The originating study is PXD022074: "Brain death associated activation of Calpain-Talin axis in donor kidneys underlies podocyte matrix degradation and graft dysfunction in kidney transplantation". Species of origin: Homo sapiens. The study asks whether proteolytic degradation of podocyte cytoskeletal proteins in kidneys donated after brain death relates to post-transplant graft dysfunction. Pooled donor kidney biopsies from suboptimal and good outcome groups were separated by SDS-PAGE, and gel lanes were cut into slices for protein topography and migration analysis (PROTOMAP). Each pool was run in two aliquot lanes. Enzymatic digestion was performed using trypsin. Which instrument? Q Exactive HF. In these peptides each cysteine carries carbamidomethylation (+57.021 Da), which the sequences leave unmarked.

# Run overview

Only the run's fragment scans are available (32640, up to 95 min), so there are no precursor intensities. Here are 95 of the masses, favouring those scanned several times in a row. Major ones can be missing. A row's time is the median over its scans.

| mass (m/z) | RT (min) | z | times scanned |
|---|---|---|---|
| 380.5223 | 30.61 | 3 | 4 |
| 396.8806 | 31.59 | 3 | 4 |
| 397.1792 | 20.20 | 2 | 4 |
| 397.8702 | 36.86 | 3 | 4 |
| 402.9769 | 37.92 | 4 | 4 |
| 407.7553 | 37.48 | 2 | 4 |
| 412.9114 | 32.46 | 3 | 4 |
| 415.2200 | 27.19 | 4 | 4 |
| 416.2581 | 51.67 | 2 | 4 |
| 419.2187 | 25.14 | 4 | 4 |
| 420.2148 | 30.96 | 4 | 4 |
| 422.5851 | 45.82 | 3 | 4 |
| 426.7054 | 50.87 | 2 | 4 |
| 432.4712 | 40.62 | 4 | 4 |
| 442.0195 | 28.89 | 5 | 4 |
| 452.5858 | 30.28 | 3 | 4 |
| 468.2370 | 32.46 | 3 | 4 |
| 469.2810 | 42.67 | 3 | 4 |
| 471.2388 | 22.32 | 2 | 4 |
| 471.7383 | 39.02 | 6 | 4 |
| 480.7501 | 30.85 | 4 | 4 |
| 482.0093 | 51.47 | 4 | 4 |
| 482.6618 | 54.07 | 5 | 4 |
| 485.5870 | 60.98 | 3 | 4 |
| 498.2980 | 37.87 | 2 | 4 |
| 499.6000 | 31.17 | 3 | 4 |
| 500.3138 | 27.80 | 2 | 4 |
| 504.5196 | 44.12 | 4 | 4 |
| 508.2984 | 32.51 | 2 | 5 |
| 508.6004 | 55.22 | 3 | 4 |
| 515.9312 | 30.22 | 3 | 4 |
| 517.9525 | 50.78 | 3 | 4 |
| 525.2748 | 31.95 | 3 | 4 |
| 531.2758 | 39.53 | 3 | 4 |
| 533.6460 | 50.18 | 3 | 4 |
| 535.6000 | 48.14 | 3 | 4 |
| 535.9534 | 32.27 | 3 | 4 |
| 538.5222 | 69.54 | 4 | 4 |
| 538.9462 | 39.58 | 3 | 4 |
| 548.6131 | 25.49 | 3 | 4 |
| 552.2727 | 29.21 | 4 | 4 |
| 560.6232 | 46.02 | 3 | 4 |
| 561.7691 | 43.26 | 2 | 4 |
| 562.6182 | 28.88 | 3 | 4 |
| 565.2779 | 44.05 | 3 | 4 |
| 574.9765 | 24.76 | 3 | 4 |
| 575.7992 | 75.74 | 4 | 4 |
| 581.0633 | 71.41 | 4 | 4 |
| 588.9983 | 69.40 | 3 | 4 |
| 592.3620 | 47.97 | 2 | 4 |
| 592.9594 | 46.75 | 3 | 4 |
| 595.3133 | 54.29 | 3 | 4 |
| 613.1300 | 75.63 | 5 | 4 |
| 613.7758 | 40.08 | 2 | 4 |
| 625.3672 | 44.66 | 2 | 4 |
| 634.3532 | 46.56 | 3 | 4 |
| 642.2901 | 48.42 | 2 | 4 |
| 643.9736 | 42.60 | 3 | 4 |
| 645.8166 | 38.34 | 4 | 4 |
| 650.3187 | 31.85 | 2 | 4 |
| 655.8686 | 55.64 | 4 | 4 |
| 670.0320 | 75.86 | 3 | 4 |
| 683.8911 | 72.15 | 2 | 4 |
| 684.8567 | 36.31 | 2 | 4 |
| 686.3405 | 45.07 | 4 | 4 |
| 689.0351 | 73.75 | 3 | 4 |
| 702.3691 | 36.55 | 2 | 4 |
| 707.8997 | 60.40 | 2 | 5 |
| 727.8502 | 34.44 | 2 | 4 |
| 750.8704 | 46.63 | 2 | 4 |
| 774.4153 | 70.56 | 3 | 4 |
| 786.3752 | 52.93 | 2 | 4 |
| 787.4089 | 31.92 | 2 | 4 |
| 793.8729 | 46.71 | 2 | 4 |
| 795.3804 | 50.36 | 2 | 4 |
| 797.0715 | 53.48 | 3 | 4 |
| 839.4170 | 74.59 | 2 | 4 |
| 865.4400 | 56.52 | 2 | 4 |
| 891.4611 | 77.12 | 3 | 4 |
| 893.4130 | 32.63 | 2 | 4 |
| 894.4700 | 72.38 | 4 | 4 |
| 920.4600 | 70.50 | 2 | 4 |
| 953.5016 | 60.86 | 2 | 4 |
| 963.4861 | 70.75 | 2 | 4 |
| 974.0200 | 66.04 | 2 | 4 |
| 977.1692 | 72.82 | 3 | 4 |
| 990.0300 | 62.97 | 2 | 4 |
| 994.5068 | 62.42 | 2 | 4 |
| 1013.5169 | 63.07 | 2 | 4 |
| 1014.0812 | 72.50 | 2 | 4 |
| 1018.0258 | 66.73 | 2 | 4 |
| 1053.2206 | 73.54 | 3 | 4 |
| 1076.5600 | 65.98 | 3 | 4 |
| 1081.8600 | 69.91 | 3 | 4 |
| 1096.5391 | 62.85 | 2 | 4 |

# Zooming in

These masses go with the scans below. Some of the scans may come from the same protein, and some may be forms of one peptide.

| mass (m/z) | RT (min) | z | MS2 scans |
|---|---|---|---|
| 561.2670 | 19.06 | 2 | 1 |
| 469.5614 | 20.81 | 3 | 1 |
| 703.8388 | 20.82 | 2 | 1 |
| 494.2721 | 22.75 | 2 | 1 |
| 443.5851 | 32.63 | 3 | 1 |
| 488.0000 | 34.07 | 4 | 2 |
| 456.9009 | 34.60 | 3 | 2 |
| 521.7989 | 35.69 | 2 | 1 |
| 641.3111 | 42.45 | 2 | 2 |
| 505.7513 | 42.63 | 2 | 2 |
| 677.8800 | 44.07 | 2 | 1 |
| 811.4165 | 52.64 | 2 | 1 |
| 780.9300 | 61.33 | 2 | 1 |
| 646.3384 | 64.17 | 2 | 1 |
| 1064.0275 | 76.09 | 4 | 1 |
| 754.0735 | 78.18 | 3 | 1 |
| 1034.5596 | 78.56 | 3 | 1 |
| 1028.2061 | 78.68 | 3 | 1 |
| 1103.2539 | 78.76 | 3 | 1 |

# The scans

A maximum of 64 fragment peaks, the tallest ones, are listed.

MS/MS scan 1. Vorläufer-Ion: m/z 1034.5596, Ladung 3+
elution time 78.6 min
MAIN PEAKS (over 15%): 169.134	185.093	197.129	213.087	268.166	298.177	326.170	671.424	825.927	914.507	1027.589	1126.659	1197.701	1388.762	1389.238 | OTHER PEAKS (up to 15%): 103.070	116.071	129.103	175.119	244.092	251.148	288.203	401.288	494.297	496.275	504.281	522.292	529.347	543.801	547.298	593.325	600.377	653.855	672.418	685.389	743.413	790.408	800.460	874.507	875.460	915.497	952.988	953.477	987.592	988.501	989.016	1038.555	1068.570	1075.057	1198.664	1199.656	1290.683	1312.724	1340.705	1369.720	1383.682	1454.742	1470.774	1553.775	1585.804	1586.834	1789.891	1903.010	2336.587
Fragment ions:
213.087 b2
1027.589 y9
914.507 y8
169.134 internal-PV-CO
326.170 b3
671.424 y6
1126.659 y10
298.177 a3
1197.701 y11
268.166 internal-GLP
1388.762 y26^2+
185.093 a2
197.129 internal-PV
800.460 y7
600.377 y5
1312.724 y12
1068.570 b10-H2O
1789.891 y17
1369.720 y13
175.119 y1
496.275 internal-PVALD
1470.774 y14
952.988 b18^2+
988.501 b19^2+
522.292 b5
1199.656 b11
529.347 y4
504.281 b5-H2O
401.288 y3
1903.010 y18
1585.804 y15
1290.683 y24^2+
543.801 b10^2+
288.203 y2
685.389 b13^2+
494.297 a5
593.325 b6
244.092 internal-NE
251.148 internal-HI
Best hit: (+26.02)-EGLPVALDKHILGFDTGDAVLNEAAQILR (prob. 90%)

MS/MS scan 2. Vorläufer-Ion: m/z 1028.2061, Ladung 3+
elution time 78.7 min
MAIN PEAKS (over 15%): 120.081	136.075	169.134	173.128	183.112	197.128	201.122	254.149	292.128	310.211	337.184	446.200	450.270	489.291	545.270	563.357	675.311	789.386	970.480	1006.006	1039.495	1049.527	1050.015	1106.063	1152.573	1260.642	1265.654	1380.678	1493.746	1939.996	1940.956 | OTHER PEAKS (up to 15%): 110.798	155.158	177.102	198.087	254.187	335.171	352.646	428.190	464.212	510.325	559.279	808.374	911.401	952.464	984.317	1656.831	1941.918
Fragment ions:
310.211 internal-PVI
1039.495 y8
197.128 internal-PV
1939.996 y15
489.291 y3
970.480 y15^2+
120.081 F immonium
169.134 internal-PV-CO
183.112 b2-H2O
1260.642 y21^2+
254.149 b3-H2O
675.311 internal-PWYLD
201.122 b2
1380.678 y11
1265.654 y10
1006.006 y16^2+
789.386 y6
545.270 b6-H2O
1049.527 y17^2+
1493.746 y12
1106.063 y18^2+
1152.573 y9
173.128 a2
292.128 internal-SGF
136.075 Y immonium
1656.831 y13
510.325 internal-PVILS
952.464 y7
Best hit: VTASGFPVILSAPWYLDLISYGQDWRK (prob. 99%)

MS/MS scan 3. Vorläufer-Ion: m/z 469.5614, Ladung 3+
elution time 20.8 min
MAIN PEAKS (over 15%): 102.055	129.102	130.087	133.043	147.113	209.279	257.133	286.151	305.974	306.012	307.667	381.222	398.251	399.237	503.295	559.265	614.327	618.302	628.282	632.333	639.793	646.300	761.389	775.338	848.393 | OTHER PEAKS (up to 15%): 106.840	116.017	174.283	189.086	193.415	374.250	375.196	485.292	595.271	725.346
Fragment ions:
102.055 a1
632.333 y5
503.295 y4
133.043 C(cam) immonium
129.102 y1-H2O
618.302 a5
130.087 y1-NH3
286.151 b2
761.389 y6
399.237 b3
646.300 b5
381.222 b3-H2O
775.338 b6
614.327 y5-H2O
628.282 b5-H2O
147.113 y1
559.265 b4
307.667 y5-H2O^2+
485.292 y4-H2O
374.250 y3
595.271 b9^2+
Best hit: ERICSEEERAK (prob. 99%)

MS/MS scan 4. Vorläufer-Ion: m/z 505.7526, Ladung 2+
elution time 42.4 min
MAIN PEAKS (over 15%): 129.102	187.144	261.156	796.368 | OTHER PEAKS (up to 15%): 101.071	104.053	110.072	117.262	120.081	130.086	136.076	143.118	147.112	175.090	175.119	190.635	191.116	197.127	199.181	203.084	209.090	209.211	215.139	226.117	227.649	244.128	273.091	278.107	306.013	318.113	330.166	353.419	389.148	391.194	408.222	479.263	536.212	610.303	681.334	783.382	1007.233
Fragment ions:
187.144 a2
796.368 y7
129.102 y1-H2O
261.156 y2
318.113 internal-DAM
215.139 b2
479.263 y4
389.148 internal-DAMA
408.222 y3
120.081 F immonium
681.334 y6
330.166 b3
610.303 y5
147.112 y1
104.053 M immonium
244.128 y2-NH3
391.194 y3-NH3
197.127 b2-H2O
203.084 internal-AM
130.086 y1-NH3
175.090 internal-AM-CO
Best hit: TLDAMAFNK (prob. 99%)

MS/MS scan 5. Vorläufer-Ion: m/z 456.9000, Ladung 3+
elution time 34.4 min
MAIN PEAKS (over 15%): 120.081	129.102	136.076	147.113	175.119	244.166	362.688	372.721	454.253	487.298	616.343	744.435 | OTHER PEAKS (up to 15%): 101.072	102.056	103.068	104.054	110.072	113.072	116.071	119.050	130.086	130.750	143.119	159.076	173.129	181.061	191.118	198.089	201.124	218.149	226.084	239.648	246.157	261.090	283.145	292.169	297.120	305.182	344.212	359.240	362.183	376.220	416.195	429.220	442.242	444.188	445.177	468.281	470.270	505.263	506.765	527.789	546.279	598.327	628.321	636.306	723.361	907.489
Fragment ions:
120.081 F immonium
136.076 Y immonium
616.343 y5
175.119 y1
372.721 y6^2+
744.435 y6
487.298 y4
454.253 y7^2+
444.188 b4-H2O
359.240 y3
246.157 y2
226.084 b2-H2O
101.072 a1
527.789 y8^2+
102.056 E immonium
297.120 b3-H2O
470.270 y4-NH3
445.177 b4-NH3
598.327 y5-H2O
Best hit: QDAFYKEQLAR (prob. 99%)

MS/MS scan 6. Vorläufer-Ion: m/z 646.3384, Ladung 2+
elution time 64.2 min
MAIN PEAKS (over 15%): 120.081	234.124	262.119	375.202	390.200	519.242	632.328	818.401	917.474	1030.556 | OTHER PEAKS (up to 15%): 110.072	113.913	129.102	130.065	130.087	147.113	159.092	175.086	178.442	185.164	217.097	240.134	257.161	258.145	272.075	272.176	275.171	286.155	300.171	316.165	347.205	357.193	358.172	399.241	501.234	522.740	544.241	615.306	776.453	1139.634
Fragment ions:
234.124 a2
262.119 b2
375.202 b3
818.401 y6
917.474 y7
120.081 F immonium
632.328 y5
390.200 y3
1030.556 y8
519.242 y4
258.145 y2-NH3
275.171 y2
286.155 internal-VW
159.092 W immonium
257.161 y2-H2O
399.241 internal-IVW
358.172 b3-NH3
129.102 y1-H2O
544.241 internal-WLED
147.113 y1
272.176 internal-WL-CO
357.193 b3-H2O
300.171 internal-WL
501.234 y4-H2O
130.087 y1-NH3
347.205 a3
Best hit: NFIVWLEDQK (prob. 99%)

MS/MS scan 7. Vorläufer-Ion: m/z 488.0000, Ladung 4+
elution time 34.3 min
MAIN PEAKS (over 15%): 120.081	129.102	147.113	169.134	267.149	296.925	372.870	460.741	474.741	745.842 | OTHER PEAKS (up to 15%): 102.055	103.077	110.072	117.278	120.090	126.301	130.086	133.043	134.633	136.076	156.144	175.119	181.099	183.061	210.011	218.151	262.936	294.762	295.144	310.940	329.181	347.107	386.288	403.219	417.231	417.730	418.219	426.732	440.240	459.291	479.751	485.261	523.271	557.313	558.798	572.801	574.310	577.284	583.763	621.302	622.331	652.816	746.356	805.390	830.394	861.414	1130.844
Fragment ions:
120.081 F immonium
129.102 y1-H2O
474.741 b7^2+
147.113 y1
745.842 b12^2+
130.086 y1-NH3
218.151 y2
805.390 y7
110.072 H immonium
136.076 Y immonium
572.801 b9^2+
523.271 b8^2+
459.291 y4
652.816 b10^2+
102.055 E immonium
329.181 y3-NH3
133.043 C(cam) immonium
Best hit: FKRYESHPVCADLQAK (prob. 99%)

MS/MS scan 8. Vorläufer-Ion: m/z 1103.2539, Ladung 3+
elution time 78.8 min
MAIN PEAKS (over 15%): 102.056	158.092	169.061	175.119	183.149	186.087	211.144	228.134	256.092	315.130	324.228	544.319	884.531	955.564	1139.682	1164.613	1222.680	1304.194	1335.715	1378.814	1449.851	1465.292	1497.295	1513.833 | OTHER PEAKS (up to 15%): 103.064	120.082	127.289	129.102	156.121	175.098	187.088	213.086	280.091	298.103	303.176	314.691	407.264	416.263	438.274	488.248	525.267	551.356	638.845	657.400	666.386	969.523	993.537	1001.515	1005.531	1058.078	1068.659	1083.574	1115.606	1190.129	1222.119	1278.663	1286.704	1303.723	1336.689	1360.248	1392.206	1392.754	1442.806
Fragment ions:
186.087 b2
315.130 b3
211.144 internal-PL
955.564 y8
183.149 internal-PL-CO
1335.715 y24^2+
1497.295 y27^2+
158.092 a2
175.119 y1
884.531 y7
544.319 y4
1139.682 y10
1164.613 y21^2+
102.056 E immonium
324.228 internal-PLI
1513.833 y14
228.134 internal-IN
169.061 b2-NH3
1449.851 y14-CH4SO
1378.814 y13-CH4SO
1286.704 y11
1222.119 y22^2+
298.103 b3-NH3
525.267 b5
1068.659 y9
416.263 y3
657.400 y5
120.082 F immonium
1190.129 y22-CH4SO^2+
551.356 internal-PLINL
1442.806 y13
1058.078 y19^2+
303.176 y2
1278.663 y23^2+
488.248 internal-PDFK
213.086 internal-PD
Best hit: NAEPLINLDVNNPDFKAGVM(+15.99)ALANLLQIQR (prob. 99%)

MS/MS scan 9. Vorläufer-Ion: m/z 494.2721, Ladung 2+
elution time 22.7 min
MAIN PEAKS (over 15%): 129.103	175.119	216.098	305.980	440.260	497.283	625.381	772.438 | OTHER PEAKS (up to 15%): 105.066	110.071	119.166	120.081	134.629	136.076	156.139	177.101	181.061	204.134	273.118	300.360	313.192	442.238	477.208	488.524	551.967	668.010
Fragment ions:
497.283 y5
175.119 y1
216.098 b2
625.381 y6
772.438 y7
440.260 y4
120.081 F immonium
313.192 y6^2+
442.238 y8-NH3^2+
Best hit: SQFKGPAPR (prob. 99%)

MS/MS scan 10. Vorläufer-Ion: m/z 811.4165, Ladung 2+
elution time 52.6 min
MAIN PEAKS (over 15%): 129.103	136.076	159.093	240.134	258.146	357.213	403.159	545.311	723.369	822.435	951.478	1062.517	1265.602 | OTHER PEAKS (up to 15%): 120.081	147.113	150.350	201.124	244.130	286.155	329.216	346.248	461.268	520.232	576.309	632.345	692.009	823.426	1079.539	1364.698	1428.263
Fragment ions:
240.134 b3-H2O
258.146 b3
1265.602 y10
129.103 y1-H2O
1062.517 y9-NH3
951.478 y8
723.369 y6
822.435 y7
357.213 b4
159.093 W immonium
346.248 y3
329.216 y3-NH3
147.113 y1
286.155 internal-VW
244.130 internal-DK
1079.539 y9
201.124 y2-NH3
461.268 y4
120.081 F immonium
1364.698 y11
Best hit: GSIVWQEVFDDKAK (prob. 99%)

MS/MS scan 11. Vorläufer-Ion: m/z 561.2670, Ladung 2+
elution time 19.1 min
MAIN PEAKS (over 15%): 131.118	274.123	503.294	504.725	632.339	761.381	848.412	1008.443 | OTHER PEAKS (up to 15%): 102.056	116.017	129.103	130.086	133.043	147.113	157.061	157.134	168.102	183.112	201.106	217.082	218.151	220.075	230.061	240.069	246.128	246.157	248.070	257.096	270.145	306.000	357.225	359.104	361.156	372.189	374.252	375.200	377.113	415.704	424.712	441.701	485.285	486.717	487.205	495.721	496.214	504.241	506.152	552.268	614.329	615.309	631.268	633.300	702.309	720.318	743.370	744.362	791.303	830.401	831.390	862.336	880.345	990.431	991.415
Relative to scan 3, this peptide measures about 285.14 Da lighter. Recurring here: scan 3's y1, y3, y4, y5 and y6. Shifted by that mass: that scan's b4 to 274.123 (b2 here), b5 to 361.156 (b3 here).
Fragment ions:
848.412 y7
504.725 y8^2+
1008.443 y8
274.123 b2
632.339 y5
503.294 y4
761.381 y6
133.043 C(cam) immonium
246.128 a2
496.214 y8-NH3^2+
374.252 y3
495.721 y8-H2O^2+
831.390 y7-NH3
830.401 y7-H2O
129.103 y1-H2O
220.075 internal-CS-CO
991.415 y8-NH3
248.070 internal-CS
147.113 y1
990.431 y8-H2O
424.712 y7^2+
743.370 y6-H2O
130.086 y1-NH3
415.704 y7-H2O^2+
359.104 internal-CSE-H2O
615.309 y5-NH3
218.151 y2
614.329 y5-H2O
357.225 y3-NH3
217.082 internal-SE
485.285 y4-H2O
377.113 internal-CSE
361.156 b3
102.056 E immonium
372.189 y6-H2O^2+
552.268 precursor-H2O^2+
230.061 internal-CS-H2O
Best hit: ICSEEERAK (prob. 99%)

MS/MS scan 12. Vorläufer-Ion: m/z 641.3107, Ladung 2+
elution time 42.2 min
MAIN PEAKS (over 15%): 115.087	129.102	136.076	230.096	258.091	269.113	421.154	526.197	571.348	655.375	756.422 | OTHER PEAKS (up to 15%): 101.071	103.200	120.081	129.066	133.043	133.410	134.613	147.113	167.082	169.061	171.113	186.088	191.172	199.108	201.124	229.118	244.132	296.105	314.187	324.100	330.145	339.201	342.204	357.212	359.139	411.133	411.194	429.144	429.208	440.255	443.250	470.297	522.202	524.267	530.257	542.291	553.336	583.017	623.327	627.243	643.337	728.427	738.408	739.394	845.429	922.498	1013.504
Fragment ions:
136.076 Y immonium
258.091 internal-PC
526.197 y4
230.096 internal-PC-CO
756.422 b7
269.113 y2
655.375 b6
421.154 internal-PCY
542.291 b5
738.408 b7-H2O
429.208 b4
133.043 C(cam) immonium
296.105 internal-CY-CO
429.144 y3
627.243 y5
324.100 internal-CY
186.088 b2
470.297 internal-KDLL
357.212 internal-KDL
1013.504 b9
171.113 internal-TP-CO
199.108 internal-TP
101.071 Q immonium
229.118 internal-DL
522.202 internal-TPCY
169.061 b2-NH3
411.133 y3-H2O
443.250 internal-DLLT
359.139 internal-TPC
342.204 internal-DLL
314.187 b3
728.427 a7
739.394 b7-NH3
411.194 b4-H2O
201.124 internal-DL-CO
Best hit: GQKDLLTPCYS (prob. 99%)

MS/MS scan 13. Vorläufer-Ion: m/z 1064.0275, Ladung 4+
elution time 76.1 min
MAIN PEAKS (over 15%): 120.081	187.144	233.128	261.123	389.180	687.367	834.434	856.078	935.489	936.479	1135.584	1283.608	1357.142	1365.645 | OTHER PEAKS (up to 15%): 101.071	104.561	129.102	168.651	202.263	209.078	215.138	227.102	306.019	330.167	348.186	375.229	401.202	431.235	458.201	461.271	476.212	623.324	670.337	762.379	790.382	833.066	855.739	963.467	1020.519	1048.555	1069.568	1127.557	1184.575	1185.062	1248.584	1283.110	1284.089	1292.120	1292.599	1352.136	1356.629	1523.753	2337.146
Fragment ions:
687.367 y6
935.489 y8
233.128 internal-PY-CO
120.081 F immonium
389.180 internal-PYQ
187.144 a2
834.434 y7
1135.584 y10
261.123 internal-PY
1365.645 b23^2+
1357.142 b23-NH3^2+
1283.608 b22-NH3^2+
461.271 y4
1356.629 b23-H2O^2+
762.379 y13^2+
1048.555 y9
348.186 y3
129.102 y1-H2O
1283.110 b22-H2O^2+
1184.575 b20^2+
1523.753 y13
1292.120 b22^2+
623.324 y11-H2O^2+
1069.568 b18^2+
330.167 b3
227.102 internal-PE
476.212 internal-PYQS
215.138 b2
670.337 y6-NH3
101.071 Q immonium
401.202 b4
963.467 b16^2+
Best hit: TLDAMAFNKFNVLHWHIVDDQSFPYQSITFPELSNK (prob. 90%)

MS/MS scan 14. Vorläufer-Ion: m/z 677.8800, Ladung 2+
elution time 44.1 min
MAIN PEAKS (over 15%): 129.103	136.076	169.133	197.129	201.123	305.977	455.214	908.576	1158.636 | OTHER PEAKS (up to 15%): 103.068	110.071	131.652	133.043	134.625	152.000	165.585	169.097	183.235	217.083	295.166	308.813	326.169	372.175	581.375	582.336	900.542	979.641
Fragment ions:
129.103 y1-H2O
197.129 b2
455.214 b4
169.133 a2
1158.636 y10
326.169 b3
372.175 internal-EEL
900.542 y8
Best hit: (+26.02)-VAEELALEQAKK (prob. 35%)

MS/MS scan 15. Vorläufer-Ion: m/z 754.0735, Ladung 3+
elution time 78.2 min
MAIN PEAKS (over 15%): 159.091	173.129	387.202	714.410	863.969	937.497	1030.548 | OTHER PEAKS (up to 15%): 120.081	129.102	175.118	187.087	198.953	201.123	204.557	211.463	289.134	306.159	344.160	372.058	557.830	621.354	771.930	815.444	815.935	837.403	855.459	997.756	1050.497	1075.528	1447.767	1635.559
Fragment ions:
863.969 y15^2+
159.091 W immonium
937.497 y16^2+
714.410 y12^2+
173.129 a2
1030.548 y17^2+
387.202 b3
815.444 y14^2+
855.459 y15-NH3^2+
175.118 y1
201.123 b2
771.930 y13^2+
557.830 y9^2+
120.081 F immonium
Best hit: SLWFPSDLAELRELSEVLR (prob. 90%)

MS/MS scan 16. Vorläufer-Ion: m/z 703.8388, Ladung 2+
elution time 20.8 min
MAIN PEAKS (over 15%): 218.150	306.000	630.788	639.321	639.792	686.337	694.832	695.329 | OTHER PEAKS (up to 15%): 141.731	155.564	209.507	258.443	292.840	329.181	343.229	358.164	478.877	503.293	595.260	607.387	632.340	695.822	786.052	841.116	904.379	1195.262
The same neutral mass as scan 3, at another charge and at about the same time. Shared peaks include that scan's b9^2+, y4 and y5.
Fragment ions:
695.329 precursor-NH3^2+
694.832 precursor-H2O^2+
630.788 b10^2+
639.321 y10^2+
218.150 y2
503.293 y4
904.379 b7
595.260 b9^2+
632.340 y5
Best hit: ERICSEEERAK (prob. 98%)

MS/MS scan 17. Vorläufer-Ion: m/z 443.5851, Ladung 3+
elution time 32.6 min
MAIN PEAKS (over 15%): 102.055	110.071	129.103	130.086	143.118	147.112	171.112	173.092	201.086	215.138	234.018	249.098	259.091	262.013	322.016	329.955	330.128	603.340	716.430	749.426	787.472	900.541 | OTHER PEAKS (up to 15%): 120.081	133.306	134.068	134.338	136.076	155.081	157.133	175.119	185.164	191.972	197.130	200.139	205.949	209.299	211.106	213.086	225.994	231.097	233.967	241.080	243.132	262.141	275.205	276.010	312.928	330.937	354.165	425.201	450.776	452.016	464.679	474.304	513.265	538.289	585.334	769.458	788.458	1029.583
Fragment ions:
129.103 y1-H2O
787.472 y7
143.118 a2
716.430 y6
147.112 y1
171.112 b2
603.340 y5
900.541 y8
330.128 internal-AEE
102.055 E immonium
130.086 y1-NH3
474.304 y4
275.205 y2
585.334 y5-H2O
1029.583 y9
450.776 y8^2+
769.458 y7-H2O
Best hit: VAEELALEQAKK (prob. 99%)

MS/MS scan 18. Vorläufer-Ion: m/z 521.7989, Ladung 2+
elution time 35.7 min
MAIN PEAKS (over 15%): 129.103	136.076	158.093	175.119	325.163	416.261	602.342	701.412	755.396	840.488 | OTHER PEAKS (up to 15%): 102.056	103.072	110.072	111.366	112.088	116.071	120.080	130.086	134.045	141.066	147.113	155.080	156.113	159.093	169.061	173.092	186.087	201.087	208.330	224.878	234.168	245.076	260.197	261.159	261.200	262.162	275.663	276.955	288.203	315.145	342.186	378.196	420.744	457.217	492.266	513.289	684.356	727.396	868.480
Fragment ions:
175.119 y1
602.342 y5
840.488 y7-NH3
755.396 b7
701.412 y6
416.261 y4
325.163 b3-NH3
158.093 a2
342.186 b3
420.744 y7-NH3^2+
727.396 a7
684.356 b6
868.480 b8
513.289 precursor-NH3^2+
186.087 b2
288.203 y2
378.196 b7^2+
112.088 R-NH3 immonium
159.093 W immonium
315.145 internal-WGA
169.061 b2-NH3
Best hit: ANRVWGALR (prob. 99%)

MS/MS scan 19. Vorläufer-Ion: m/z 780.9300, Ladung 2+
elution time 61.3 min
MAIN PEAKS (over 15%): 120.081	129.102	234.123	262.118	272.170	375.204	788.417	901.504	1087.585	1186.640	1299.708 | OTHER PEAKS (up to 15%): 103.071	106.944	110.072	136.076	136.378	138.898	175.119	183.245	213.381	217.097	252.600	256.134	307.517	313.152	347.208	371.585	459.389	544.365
Relative to scan 6, the neutral mass is about 269.18 Da heavier. Shared peaks include that scan's b2 and b3. Shifted by that mass: that scan's y2 to 544.365 (y4 here), y4 to 788.417 (y6 here), y5 to 901.504 (y7 here), y6 to 1087.585 (y8 here), y7 to 1186.640 (y9 here).
Fragment ions:
1087.585 y8
375.204 b3
262.118 b2
234.123 a2
1186.640 y9
901.504 y7
788.417 y6
120.081 F immonium
175.119 y1
544.365 y4
347.208 a3
Best hit: NFIVWLEDQKIR (prob. 99%)

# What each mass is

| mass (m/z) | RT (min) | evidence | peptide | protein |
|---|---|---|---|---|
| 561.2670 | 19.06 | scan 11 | ICSEEERAK | CHCHD3 |
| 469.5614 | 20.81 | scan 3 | ERICSEEERAK | CHCHD3 |
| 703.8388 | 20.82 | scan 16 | ERICSEEERAK | CHCHD3 |
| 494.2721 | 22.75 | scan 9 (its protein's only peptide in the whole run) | SQFKGPAPR | ARPC3 (rests on one peptide) |
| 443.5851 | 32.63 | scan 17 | VAEELALEQAKK | CHCHD3 |
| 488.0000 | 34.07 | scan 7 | FKRYESHPVCADLQAK | CHCHD3 |
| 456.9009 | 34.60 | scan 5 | QDAFYKEQLAR | CHCHD3 |
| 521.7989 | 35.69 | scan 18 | ANRVWGALR | HEXB |
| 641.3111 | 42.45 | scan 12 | GQKDLLTPCYS | HEXB |
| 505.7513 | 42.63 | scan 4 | TLDAMAFNK | HEXB |
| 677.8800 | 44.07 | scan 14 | (+26.02)-VAEELALEQAKK (only a guess) | CHCHD3, if the peptide is right |
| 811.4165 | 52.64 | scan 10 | GSIVWQEVFDDKAK | HEXB |
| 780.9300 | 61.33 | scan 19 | NFIVWLEDQKIR | RTRAF |
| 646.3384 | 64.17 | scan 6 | NFIVWLEDQK | RTRAF |
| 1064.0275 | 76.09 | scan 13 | TLDAMAFNKFNVLHWHIVDDQSFPYQSITFPELSNK | HEXB |
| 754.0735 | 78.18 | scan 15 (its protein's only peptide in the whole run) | SLWFPSDLAELRELSEVLR | TMEM41A (rests on one peptide) |
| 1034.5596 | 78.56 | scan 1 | (+26.02)-EGLPVALDKHILGFDTGDAVLNEAAQILR | RTRAF |
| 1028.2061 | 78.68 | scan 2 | VTASGFPVILSAPWYLDLISYGQDWRK | HEXB |
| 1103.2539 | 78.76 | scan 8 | NAEPLINLDVNNPDFKAGVM(+15.99)ALANLLQIQR | RTRAF |

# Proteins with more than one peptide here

- Scans 1, 6, 8 and 19: 4 peptides of RNA transcription, translation and transport factor protein (RTRAF, Q9Y224). These scans cover residues 27-38, 116-145 and 177-205 of its 244 residues.
- Scans 2, 4, 10, 12, 13 and 18: 6 peptides of Beta-hexosaminidase subunit beta (HEXB, P07686). These scans cover residues 162-170, 222-257, 301-311, 401-414 and 436-462 of its 556 residues.
- Scans 3, 5, 7, 11, 16 and 17: 5 peptides of MICOS complex subunit MIC19 (CHCHD3, Q9NX63). These scans cover residues 66-77, 109-119, 137-147 and 174-189 of its 227 residues. Scan 14 may belong here too.